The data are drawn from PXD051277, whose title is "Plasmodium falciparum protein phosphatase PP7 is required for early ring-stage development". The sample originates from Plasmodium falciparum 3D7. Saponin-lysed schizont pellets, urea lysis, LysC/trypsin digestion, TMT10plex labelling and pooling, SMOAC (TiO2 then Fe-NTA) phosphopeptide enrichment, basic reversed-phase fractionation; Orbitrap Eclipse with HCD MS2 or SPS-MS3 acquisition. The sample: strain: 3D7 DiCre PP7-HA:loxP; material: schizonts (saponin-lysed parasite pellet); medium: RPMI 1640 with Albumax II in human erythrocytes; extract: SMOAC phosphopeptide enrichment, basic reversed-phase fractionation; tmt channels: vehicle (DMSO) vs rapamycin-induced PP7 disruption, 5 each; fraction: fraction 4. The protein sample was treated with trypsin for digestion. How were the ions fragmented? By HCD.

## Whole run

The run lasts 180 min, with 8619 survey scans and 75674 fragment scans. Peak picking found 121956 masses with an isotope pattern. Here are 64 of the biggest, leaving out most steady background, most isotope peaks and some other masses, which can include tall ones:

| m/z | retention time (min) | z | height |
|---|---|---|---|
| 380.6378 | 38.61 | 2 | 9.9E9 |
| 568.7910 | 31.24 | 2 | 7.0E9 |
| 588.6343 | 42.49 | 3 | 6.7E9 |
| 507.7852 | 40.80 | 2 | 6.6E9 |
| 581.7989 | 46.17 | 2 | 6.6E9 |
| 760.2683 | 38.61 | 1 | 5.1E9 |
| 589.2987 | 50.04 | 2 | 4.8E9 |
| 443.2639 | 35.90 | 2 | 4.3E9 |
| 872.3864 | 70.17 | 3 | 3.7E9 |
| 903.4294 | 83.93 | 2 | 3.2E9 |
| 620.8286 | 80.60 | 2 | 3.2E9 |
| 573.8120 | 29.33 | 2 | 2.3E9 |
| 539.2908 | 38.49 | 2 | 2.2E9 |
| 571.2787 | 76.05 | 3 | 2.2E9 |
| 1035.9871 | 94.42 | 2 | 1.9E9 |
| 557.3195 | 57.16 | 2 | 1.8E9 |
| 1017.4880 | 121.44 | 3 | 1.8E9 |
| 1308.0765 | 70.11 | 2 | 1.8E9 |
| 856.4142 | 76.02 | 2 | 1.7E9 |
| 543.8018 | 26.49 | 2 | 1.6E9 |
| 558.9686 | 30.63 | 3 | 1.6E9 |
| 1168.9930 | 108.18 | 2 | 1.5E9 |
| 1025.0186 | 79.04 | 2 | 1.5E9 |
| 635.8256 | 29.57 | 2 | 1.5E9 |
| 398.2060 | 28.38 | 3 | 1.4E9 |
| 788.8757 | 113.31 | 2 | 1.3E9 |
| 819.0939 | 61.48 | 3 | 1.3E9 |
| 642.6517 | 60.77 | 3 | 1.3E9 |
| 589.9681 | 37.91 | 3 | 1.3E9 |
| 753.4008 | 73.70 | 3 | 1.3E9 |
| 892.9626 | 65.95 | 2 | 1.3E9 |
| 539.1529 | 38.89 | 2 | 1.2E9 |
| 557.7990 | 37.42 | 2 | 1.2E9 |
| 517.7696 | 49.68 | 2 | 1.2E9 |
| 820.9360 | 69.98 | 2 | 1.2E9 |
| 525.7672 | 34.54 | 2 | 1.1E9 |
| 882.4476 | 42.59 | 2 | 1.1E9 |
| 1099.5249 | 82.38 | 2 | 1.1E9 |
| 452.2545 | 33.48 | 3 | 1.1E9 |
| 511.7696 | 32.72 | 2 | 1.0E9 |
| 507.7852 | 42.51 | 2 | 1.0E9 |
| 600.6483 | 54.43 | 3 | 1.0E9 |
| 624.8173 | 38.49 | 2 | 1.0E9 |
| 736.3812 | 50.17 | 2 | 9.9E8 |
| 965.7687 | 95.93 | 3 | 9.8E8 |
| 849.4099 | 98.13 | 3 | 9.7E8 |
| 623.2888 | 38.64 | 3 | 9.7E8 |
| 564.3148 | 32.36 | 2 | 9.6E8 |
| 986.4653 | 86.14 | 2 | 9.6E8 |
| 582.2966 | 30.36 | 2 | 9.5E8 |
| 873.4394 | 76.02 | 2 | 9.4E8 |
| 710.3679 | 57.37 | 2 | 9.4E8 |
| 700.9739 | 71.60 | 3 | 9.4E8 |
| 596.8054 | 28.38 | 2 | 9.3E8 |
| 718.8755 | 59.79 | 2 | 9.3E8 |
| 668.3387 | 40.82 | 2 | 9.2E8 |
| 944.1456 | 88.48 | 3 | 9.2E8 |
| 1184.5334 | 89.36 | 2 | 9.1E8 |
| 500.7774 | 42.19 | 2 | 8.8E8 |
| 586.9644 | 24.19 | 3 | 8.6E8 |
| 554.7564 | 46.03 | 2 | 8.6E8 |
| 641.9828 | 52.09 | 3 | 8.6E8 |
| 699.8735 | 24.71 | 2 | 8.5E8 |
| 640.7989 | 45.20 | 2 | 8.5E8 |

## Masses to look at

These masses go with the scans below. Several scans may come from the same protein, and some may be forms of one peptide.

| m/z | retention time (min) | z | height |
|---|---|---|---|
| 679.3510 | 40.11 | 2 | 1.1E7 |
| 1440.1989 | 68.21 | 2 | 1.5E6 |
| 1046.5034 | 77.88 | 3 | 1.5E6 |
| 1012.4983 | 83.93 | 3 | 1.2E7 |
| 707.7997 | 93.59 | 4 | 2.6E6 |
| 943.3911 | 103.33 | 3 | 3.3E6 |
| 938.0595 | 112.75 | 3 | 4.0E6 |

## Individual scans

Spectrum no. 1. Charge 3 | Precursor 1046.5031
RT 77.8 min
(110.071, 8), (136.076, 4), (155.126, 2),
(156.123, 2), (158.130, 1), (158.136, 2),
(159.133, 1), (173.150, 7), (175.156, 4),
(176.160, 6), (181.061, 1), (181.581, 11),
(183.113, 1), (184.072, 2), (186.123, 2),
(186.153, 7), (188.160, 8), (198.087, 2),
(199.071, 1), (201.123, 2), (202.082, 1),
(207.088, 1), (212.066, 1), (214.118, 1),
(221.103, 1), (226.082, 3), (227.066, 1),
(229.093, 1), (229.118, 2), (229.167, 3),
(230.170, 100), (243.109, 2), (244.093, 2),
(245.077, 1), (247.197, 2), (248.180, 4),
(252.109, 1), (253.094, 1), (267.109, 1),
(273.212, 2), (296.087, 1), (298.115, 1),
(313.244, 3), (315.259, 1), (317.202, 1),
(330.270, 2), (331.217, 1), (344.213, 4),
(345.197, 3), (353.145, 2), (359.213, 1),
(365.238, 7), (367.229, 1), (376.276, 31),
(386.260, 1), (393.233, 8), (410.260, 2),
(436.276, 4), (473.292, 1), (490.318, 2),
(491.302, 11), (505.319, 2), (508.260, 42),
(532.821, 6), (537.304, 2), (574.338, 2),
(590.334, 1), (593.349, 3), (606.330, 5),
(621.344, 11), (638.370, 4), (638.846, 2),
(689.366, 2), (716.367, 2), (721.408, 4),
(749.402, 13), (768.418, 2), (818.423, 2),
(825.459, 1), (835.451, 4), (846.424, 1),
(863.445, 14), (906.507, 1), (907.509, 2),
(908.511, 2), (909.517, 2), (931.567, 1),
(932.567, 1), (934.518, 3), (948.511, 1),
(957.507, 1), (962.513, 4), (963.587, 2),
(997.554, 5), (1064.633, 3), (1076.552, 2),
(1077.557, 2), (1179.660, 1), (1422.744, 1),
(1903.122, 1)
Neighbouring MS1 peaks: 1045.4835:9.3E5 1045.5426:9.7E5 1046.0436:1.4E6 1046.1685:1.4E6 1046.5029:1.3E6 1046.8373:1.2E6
Fragment assignments: 376.276 y(1); 491.302 y(2); 606.330 y(3); 963.587 y(4); 1064.633 y(5); 532.821 y(5)++; 1179.660 y(6); 590.334 y(6)++; 1422.744 y(8); 768.418 y(9)++; 393.233 b(1); 508.260 b(2); 621.344 b(3); 749.402 b(4); 863.445 b(5); 962.513 b(6); 1076.552 b(7); 473.292 y(2)-H2O; 846.424 b(5)-NH3; 365.238 a(1); 593.349 a(3); 721.408 a(4); 835.451 a(5); 934.518 a(6); 574.338 internal DTK[TMT6plex]; 689.366 internal DTK[TMT6plex]D; 136.076 Y immonium; 230.170 tag ion; 1077.557 b(7) isotope
First choice: [TMT6plex]-YDLQNVNS[Phospho]NEDLNEDTK[TMT6plex]DDK[TMT6plex] isolated at M+1
Probability: 0.98
Source protein: RNA-binding protein, putative (PF3D7_0728900, C0H4P9)

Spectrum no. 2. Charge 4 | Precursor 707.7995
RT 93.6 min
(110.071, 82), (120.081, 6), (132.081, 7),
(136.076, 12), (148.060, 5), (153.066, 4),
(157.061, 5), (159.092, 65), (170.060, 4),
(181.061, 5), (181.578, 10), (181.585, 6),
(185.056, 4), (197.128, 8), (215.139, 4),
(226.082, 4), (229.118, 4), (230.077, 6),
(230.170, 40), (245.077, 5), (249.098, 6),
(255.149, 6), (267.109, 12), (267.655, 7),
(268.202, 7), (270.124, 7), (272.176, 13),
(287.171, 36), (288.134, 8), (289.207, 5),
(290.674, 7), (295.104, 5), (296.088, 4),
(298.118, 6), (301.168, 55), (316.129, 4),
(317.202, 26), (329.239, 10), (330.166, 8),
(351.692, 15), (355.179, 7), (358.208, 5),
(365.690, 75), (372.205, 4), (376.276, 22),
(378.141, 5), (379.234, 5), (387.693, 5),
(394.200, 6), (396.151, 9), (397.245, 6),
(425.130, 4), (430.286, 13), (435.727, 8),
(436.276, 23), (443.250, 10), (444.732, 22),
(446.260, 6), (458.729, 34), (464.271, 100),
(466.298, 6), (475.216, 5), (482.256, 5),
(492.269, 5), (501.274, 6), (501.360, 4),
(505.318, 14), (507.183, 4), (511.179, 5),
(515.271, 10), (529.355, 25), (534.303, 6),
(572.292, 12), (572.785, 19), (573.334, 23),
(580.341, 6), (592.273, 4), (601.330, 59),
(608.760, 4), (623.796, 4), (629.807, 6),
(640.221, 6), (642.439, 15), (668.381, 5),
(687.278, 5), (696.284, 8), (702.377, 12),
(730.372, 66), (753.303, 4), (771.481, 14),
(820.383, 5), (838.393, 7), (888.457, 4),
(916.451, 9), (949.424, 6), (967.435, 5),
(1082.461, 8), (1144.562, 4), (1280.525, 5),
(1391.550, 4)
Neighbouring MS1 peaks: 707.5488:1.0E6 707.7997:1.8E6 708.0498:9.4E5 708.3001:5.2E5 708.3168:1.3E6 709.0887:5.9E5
Fragment assignments: 148.060 y(1); 317.202 b(1); 464.271 b(2); 601.330 b(3); 301.168 b(3)++; 730.372 b(4); 365.690 b(4)++; 916.451 b(5); 458.729 b(5)++; 515.271 b(6)++; 1144.562 b(7); 572.785 b(7)++; 629.807 b(8)++; 229.118 y(2)-H2O; 330.166 y(3)-CH4SO; 443.250 y(4)-CH4SO; 572.292 y(5)-CH4SO; 838.393 y(7)-CH4SO; 967.435 y(8)-CH4SO; 1082.461 y(9)-CH4SO; 446.260 b(2)-H2O; 289.207 a(1); 436.276 a(2); 573.334 a(3); 702.377 a(4); 888.457 a(5); 230.077 internal DN; 245.077 internal ED; 249.098 internal HE-H2O; 267.109 internal HE; 288.134 internal EW-CO; 298.118 internal EW-H2O; 316.129 internal EW; 378.141 internal EEH-H2O; 396.151 internal EEH; 511.179 internal DEEH; 110.071 H immonium; 120.081 F immonium; 159.092 W immonium; 230.170 tag ion
First choice: [TMT6plex]-SFHEWIDNQS[Phospho]EDEEHEIM[Oxidation]VE
Probability: 0.70
Lower-ranked matches: something unlisted - 0.30
Source protein: RNA-binding protein, putative (PF3D7_0728900, C0H4P9), if the peptide is right

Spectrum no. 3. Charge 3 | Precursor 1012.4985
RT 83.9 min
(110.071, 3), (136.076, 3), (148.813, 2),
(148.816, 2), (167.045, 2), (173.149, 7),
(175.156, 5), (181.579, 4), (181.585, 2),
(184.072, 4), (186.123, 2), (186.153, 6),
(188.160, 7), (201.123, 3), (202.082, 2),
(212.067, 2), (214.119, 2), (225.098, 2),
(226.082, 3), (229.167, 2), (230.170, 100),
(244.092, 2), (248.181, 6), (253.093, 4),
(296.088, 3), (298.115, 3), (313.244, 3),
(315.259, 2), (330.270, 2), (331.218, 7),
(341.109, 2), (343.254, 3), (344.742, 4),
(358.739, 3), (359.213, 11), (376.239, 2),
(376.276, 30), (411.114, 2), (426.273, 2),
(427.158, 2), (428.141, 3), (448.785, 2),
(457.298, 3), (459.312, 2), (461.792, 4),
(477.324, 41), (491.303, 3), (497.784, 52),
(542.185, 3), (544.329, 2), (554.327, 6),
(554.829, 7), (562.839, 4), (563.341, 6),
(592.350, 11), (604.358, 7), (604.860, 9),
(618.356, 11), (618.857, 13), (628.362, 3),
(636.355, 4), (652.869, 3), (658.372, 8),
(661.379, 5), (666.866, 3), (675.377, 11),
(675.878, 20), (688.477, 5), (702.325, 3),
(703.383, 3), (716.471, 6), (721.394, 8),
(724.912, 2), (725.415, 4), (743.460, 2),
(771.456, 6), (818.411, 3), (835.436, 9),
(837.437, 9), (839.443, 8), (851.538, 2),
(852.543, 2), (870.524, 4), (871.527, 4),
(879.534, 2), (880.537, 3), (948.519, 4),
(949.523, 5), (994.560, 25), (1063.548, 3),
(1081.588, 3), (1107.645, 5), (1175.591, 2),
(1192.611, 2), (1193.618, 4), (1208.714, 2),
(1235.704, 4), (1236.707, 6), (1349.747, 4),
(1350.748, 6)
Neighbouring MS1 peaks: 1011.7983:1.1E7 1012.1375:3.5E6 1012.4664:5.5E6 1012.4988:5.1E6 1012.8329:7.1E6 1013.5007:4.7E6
Fragment assignments: 376.276 y(1); 477.324 y(2); 592.350 y(3); 721.394 y(4); 835.436 y(5); 948.519 y(6); 1063.548 y(7); 359.213 b(1); 716.471 b(2); 358.739 b(2)++; 879.534 b(3); 994.560 b(4); 497.784 b(4)++; 1107.645 b(5); 554.327 b(5)++; 1235.704 b(6); 618.356 b(6)++; 1349.747 b(7); 675.377 b(7)++; 724.912 b(8)++; 459.312 y(2)-H2O; 703.383 y(4)-H2O; 818.411 y(5)-NH3; 666.866 b(7)-NH3++; 331.218 a(1); 688.477 a(2); 851.538 a(3); 186.123 internal NV-CO; 214.119 internal NV; 226.082 internal NE-H2O; 244.092 internal NE; 636.355 internal K[TMT6plex]YD; 136.076 Y immonium; 230.170 tag ion; 554.829 b(5)++ isotope; 618.857 b(6)++ isotope; 852.543 a(3) isotope; 1236.707 b(6) isotope; 1350.748 b(7) isotope
First choice: [TMT6plex]-EK[TMT6plex]YDLQNVNS[Phospho]NEDLNEDTK[TMT6plex]
Probability: 0.99
Source protein: RNA-binding protein, putative (PF3D7_0728900, C0H4P9)

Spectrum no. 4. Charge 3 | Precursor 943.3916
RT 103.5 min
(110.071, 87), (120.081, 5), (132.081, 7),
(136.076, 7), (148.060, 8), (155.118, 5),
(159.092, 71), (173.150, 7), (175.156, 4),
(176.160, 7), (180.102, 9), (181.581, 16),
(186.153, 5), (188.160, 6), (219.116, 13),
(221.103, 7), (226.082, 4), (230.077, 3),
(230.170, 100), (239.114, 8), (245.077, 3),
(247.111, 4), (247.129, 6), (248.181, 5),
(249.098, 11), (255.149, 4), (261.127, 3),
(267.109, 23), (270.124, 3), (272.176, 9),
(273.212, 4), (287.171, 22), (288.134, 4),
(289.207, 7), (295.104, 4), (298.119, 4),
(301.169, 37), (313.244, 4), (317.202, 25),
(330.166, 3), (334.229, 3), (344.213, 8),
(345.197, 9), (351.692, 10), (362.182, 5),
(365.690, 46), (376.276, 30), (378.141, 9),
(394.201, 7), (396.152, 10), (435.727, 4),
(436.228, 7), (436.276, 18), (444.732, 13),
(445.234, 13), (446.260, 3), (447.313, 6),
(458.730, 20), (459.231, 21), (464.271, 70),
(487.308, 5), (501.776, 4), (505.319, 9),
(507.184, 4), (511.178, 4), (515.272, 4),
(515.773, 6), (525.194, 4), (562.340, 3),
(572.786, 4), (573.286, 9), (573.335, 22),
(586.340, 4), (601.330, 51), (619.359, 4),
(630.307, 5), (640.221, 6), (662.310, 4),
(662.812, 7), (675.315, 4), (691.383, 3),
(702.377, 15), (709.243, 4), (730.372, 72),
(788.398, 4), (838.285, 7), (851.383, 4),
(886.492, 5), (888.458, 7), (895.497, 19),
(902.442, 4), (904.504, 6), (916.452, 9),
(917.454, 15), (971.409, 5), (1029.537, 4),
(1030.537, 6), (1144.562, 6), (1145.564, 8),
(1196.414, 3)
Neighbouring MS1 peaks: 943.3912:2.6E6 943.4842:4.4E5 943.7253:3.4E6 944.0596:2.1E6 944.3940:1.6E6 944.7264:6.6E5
Fragment assignments: 148.060 y(1); 247.129 y(2); 317.202 b(1); 464.271 b(2); 601.330 b(3); 301.169 b(3)++; 730.372 b(4); 365.690 b(4)++; 916.452 b(5); 458.730 b(5)++; 1029.537 b(6); 515.272 b(6)++; 1144.562 b(7); 572.786 b(7)++; 330.166 y(3)-CH4SO; 446.260 b(2)-H2O; 289.207 a(1); 436.276 a(2); 573.335 a(3); 702.377 a(4); 888.458 a(5); 219.116 internal M[Oxidation]V-CO; 230.077 internal DN; 239.114 internal HE-CO; 245.077 internal ED; 247.111 internal M[Oxidation]V; 249.098 internal HE-H2O; 261.127 internal IM[Oxidation]; 267.109 internal HE; 378.141 internal EEH-H2O; 396.152 internal EEH; 511.178 internal DEEH; 525.194 internal EEHE; 110.071 H immonium; 120.081 F immonium; 159.092 W immonium; 230.170 tag ion; 459.231 b(5)++ isotope; 1145.564 b(7) isotope
First choice: [TMT6plex]-SFHEWIDNQS[Phospho]EDEEHEIM[Oxidation]VE
Probability: 0.90
Source protein: RNA-binding protein, putative (PF3D7_0728900, C0H4P9)

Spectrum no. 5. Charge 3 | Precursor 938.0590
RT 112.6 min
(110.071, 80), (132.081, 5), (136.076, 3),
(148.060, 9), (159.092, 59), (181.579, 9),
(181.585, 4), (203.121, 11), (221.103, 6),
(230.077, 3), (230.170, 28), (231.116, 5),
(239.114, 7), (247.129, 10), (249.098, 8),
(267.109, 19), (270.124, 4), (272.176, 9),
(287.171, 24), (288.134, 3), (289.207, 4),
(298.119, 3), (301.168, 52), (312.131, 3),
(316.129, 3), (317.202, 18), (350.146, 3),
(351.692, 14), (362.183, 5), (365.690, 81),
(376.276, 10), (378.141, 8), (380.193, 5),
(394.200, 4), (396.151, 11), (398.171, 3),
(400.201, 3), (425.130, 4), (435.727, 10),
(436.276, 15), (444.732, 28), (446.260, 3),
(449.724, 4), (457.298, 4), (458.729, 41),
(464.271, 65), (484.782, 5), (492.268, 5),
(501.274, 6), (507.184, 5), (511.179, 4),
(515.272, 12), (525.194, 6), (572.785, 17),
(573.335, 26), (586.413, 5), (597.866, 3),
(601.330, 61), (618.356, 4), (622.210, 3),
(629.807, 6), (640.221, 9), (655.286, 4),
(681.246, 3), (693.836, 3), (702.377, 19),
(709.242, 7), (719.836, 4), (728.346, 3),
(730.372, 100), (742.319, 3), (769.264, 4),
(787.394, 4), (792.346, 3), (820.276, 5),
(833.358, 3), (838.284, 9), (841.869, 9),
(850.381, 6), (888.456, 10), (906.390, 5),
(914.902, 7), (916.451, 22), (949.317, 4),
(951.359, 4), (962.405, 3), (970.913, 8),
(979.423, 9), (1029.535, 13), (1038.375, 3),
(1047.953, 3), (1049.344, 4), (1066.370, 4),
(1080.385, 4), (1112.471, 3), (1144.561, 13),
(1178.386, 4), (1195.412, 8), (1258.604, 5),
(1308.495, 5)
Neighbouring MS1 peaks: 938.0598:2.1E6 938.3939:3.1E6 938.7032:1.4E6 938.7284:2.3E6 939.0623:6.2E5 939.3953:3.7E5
Against scan 4, this peptide measures about 16.00 Da lighter. The peaks in common include that scan's b(5), b(5)++, b(6), b(6)++, b(7), b(7)++, y(1) and y(2).
Fragment assignments: 148.060 y(1); 247.129 y(2); 317.202 b(1); 464.271 b(2); 601.330 b(3); 301.168 b(3)++; 730.372 b(4); 365.690 b(4)++; 916.451 b(5); 458.729 b(5)++; 1029.535 b(6); 515.272 b(6)++; 1144.561 b(7); 572.785 b(7)++; 1258.604 b(8); 629.807 b(8)++; 693.836 b(9)++; 446.260 b(2)-H2O; 449.724 b(5)-H2O++; 728.346 b(10)-H3PO4++; 850.381 b(12)-H3PO4++; 914.902 b(13)-H3PO4++; 979.423 b(14)-H3PO4++; 1047.953 b(15)-H3PO4++; 289.207 a(1); 436.276 a(2); 573.335 a(3); 702.377 a(4); 888.456 a(5); 203.121 internal MV-CO; 230.077 internal DN; 231.116 internal MV; 239.114 internal HE-CO; 249.098 internal HE-H2O; 267.109 internal HE; 288.134 internal EW-CO; 298.119 internal EW-H2O; 316.129 internal EW; 362.183 internal HEI-H2O; 378.141 internal EEH-H2O; 380.193 internal HEI; 396.151 internal EEH; 511.179 internal DEEH; 525.194 internal EEHE; 110.071 H immonium; 159.092 W immonium; 230.170 tag ion
First choice: [TMT6plex]-SFHEWIDNQS[Phospho]EDEEHEIMVE
Probability: 0.99
Source protein: RNA-binding protein, putative (PF3D7_0728900, C0H4P9)

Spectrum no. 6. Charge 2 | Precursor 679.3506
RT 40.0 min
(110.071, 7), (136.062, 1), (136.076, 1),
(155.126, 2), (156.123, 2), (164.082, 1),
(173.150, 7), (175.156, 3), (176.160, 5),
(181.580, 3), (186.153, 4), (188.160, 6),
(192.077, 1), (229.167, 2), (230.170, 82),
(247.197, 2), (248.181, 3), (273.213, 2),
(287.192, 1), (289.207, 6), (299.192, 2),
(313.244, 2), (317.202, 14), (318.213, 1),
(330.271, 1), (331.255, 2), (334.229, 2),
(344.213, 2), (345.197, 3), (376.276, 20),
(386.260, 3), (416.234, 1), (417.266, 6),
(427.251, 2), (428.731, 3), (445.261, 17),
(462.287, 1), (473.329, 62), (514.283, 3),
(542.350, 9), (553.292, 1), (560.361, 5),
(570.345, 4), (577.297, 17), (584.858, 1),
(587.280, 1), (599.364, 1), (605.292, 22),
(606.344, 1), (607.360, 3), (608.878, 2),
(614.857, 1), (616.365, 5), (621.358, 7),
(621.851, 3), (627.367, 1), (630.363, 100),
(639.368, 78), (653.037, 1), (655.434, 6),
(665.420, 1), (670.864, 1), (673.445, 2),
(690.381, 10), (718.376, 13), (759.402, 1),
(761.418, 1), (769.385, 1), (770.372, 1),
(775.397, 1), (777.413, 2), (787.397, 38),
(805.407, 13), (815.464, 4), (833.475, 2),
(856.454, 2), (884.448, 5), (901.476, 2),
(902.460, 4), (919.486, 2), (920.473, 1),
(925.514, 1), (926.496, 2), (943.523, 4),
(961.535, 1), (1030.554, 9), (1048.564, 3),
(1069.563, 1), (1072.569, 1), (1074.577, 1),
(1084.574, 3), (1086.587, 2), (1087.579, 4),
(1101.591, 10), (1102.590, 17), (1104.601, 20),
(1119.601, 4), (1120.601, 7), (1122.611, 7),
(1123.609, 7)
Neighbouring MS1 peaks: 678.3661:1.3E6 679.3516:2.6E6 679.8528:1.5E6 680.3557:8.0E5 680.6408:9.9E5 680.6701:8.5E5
Fragment assignments: 376.276 y(1); 473.329 y(2); 317.202 b(1); 445.261 b(2); 605.292 b(3); 718.376 b(4); 542.350 y(3)-H3PO4; 655.434 y(4)-H3PO4; 815.464 y(5)-H3PO4; 943.523 y(6)-H3PO4; 427.251 b(2)-H2O; 587.280 b(3)-H2O; 787.397 b(5)-H3PO4; 884.448 b(6)-H3PO4; 289.207 a(1); 417.266 a(2); 577.297 a(3); 690.381 a(4); 630.363 precursor-H3PO4++; 230.170 tag ion
First choice: [TMT6plex]-SQC[Carbamidomethyl]LS[Phospho]PK[TMT6plex]
Probability: 0.99
Source protein: RNA-binding protein, putative (PF3D7_0728900, C0H4P9)

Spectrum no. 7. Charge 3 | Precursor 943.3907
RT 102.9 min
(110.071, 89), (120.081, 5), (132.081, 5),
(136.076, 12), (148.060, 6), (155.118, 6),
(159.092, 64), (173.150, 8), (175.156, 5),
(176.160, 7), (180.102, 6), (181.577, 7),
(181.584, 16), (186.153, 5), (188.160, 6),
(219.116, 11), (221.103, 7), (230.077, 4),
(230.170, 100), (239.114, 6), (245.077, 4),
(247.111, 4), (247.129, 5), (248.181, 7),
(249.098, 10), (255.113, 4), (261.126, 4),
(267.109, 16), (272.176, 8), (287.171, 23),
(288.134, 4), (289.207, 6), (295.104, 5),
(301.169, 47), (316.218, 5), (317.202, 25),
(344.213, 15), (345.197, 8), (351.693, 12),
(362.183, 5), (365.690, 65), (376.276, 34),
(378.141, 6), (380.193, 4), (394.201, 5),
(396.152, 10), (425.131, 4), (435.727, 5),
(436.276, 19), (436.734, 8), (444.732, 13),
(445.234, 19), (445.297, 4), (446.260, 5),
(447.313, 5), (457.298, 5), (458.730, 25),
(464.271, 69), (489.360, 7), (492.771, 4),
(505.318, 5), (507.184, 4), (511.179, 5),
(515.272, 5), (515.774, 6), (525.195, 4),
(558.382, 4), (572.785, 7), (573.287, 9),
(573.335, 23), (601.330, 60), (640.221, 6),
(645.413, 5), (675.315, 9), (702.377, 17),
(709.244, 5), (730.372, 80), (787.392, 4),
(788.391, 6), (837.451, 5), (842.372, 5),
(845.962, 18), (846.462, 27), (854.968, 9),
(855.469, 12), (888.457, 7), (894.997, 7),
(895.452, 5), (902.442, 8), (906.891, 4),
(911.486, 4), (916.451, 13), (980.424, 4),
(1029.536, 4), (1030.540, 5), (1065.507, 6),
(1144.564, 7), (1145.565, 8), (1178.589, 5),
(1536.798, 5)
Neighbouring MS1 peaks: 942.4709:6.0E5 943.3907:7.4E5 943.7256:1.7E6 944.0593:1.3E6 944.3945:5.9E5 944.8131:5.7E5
The same precursor as scan 4. The peaks in common include that scan's b(5), b(5)++, b(6), b(6)++, b(7), b(7)++, y(1) and y(2).
Fragment assignments: 148.060 y(1); 247.129 y(2); 317.202 b(1); 464.271 b(2); 601.330 b(3); 301.169 b(3)++; 730.372 b(4); 365.690 b(4)++; 916.451 b(5); 458.730 b(5)++; 1029.536 b(6); 515.272 b(6)++; 1144.564 b(7); 572.785 b(7)++; 446.260 b(2)-H2O; 289.207 a(1); 436.276 a(2); 573.335 a(3); 702.377 a(4); 888.457 a(5); 219.116 internal M[Oxidation]V-CO; 230.077 internal DN; 239.114 internal HE-CO; 245.077 internal ED; 247.111 internal M[Oxidation]V; 249.098 internal HE-H2O; 261.126 internal IM[Oxidation]; 267.109 internal HE; 362.183 internal HEI-H2O; 378.141 internal EEH-H2O; 380.193 internal HEI; 396.152 internal EEH; 511.179 internal DEEH; 525.195 internal EEHE; 110.071 H immonium; 120.081 F immonium; 159.092 W immonium; 230.170 tag ion; 515.774 b(6)++ isotope; 573.287 b(7)++ isotope; 1030.540 b(6) isotope; 1145.565 b(7) isotope
First choice: [TMT6plex]-SFHEWIDNQS[Phospho]EDEEHEIM[Oxidation]VE
Probability: 0.90
Source protein: RNA-binding protein, putative (PF3D7_0728900, C0H4P9)

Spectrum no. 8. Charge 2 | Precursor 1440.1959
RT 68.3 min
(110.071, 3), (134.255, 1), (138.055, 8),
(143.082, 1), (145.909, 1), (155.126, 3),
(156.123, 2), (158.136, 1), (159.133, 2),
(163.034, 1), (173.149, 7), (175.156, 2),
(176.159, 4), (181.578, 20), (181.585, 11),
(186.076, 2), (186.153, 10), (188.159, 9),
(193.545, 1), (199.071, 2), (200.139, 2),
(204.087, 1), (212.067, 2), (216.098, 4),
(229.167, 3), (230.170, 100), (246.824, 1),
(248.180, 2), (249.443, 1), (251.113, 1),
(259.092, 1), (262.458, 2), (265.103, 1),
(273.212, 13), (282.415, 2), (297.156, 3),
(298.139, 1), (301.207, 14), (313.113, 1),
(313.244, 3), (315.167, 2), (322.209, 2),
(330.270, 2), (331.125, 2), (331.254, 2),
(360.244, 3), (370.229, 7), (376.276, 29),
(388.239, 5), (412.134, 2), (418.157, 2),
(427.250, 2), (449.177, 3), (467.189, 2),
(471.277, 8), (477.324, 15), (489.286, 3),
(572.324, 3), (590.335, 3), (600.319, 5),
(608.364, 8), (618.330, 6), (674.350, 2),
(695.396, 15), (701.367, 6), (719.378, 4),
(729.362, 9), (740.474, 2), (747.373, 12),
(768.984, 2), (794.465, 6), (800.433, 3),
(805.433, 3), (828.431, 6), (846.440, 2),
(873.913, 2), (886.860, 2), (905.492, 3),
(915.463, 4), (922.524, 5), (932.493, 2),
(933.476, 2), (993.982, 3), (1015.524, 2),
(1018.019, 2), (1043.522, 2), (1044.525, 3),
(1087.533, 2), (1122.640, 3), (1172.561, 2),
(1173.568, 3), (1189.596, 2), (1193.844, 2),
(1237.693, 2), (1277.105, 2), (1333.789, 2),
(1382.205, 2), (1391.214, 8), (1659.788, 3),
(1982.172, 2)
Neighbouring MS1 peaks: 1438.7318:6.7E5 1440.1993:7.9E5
Fragment assignments: none
First choice: not identified

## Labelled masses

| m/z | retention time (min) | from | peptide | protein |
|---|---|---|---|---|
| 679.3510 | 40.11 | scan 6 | [TMT6plex]-SQC[Carbamidomethyl]LS[Phospho]PK[TMT6plex] | RNA-binding protein, putative (C0H4P9) |
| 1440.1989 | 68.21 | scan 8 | unlabelled | - |
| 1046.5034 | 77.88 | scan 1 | [TMT6plex]-YDLQNVNS[Phospho]NEDLNEDTK[TMT6plex]DDK[TMT6plex] isolated at M+1 | RNA-binding protein, putative (C0H4P9) |
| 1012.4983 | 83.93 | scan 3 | [TMT6plex]-EK[TMT6plex]YDLQNVNS[Phospho]NEDLNEDTK[TMT6plex] | RNA-binding protein, putative (C0H4P9) |
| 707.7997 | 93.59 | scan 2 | [TMT6plex]-SFHEWIDNQS[Phospho]EDEEHEIM[Oxidation]VE (uncertain) | RNA-binding protein, putative (C0H4P9), if the peptide is right |
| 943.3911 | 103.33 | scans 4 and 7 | [TMT6plex]-SFHEWIDNQS[Phospho]EDEEHEIM[Oxidation]VE | RNA-binding protein, putative (C0H4P9) |
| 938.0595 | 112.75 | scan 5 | [TMT6plex]-SFHEWIDNQS[Phospho]EDEEHEIMVE | RNA-binding protein, putative (C0H4P9) |

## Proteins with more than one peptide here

- Scans 1, 3, 4, 5, 6 and 7: 4 peptides of RNA-binding protein, putative (PF3D7_0728900, C0H4P9). These scans cover residues 431-437, 440-461 and 473-492 of its 492 residues. Scan 2 may belong here too.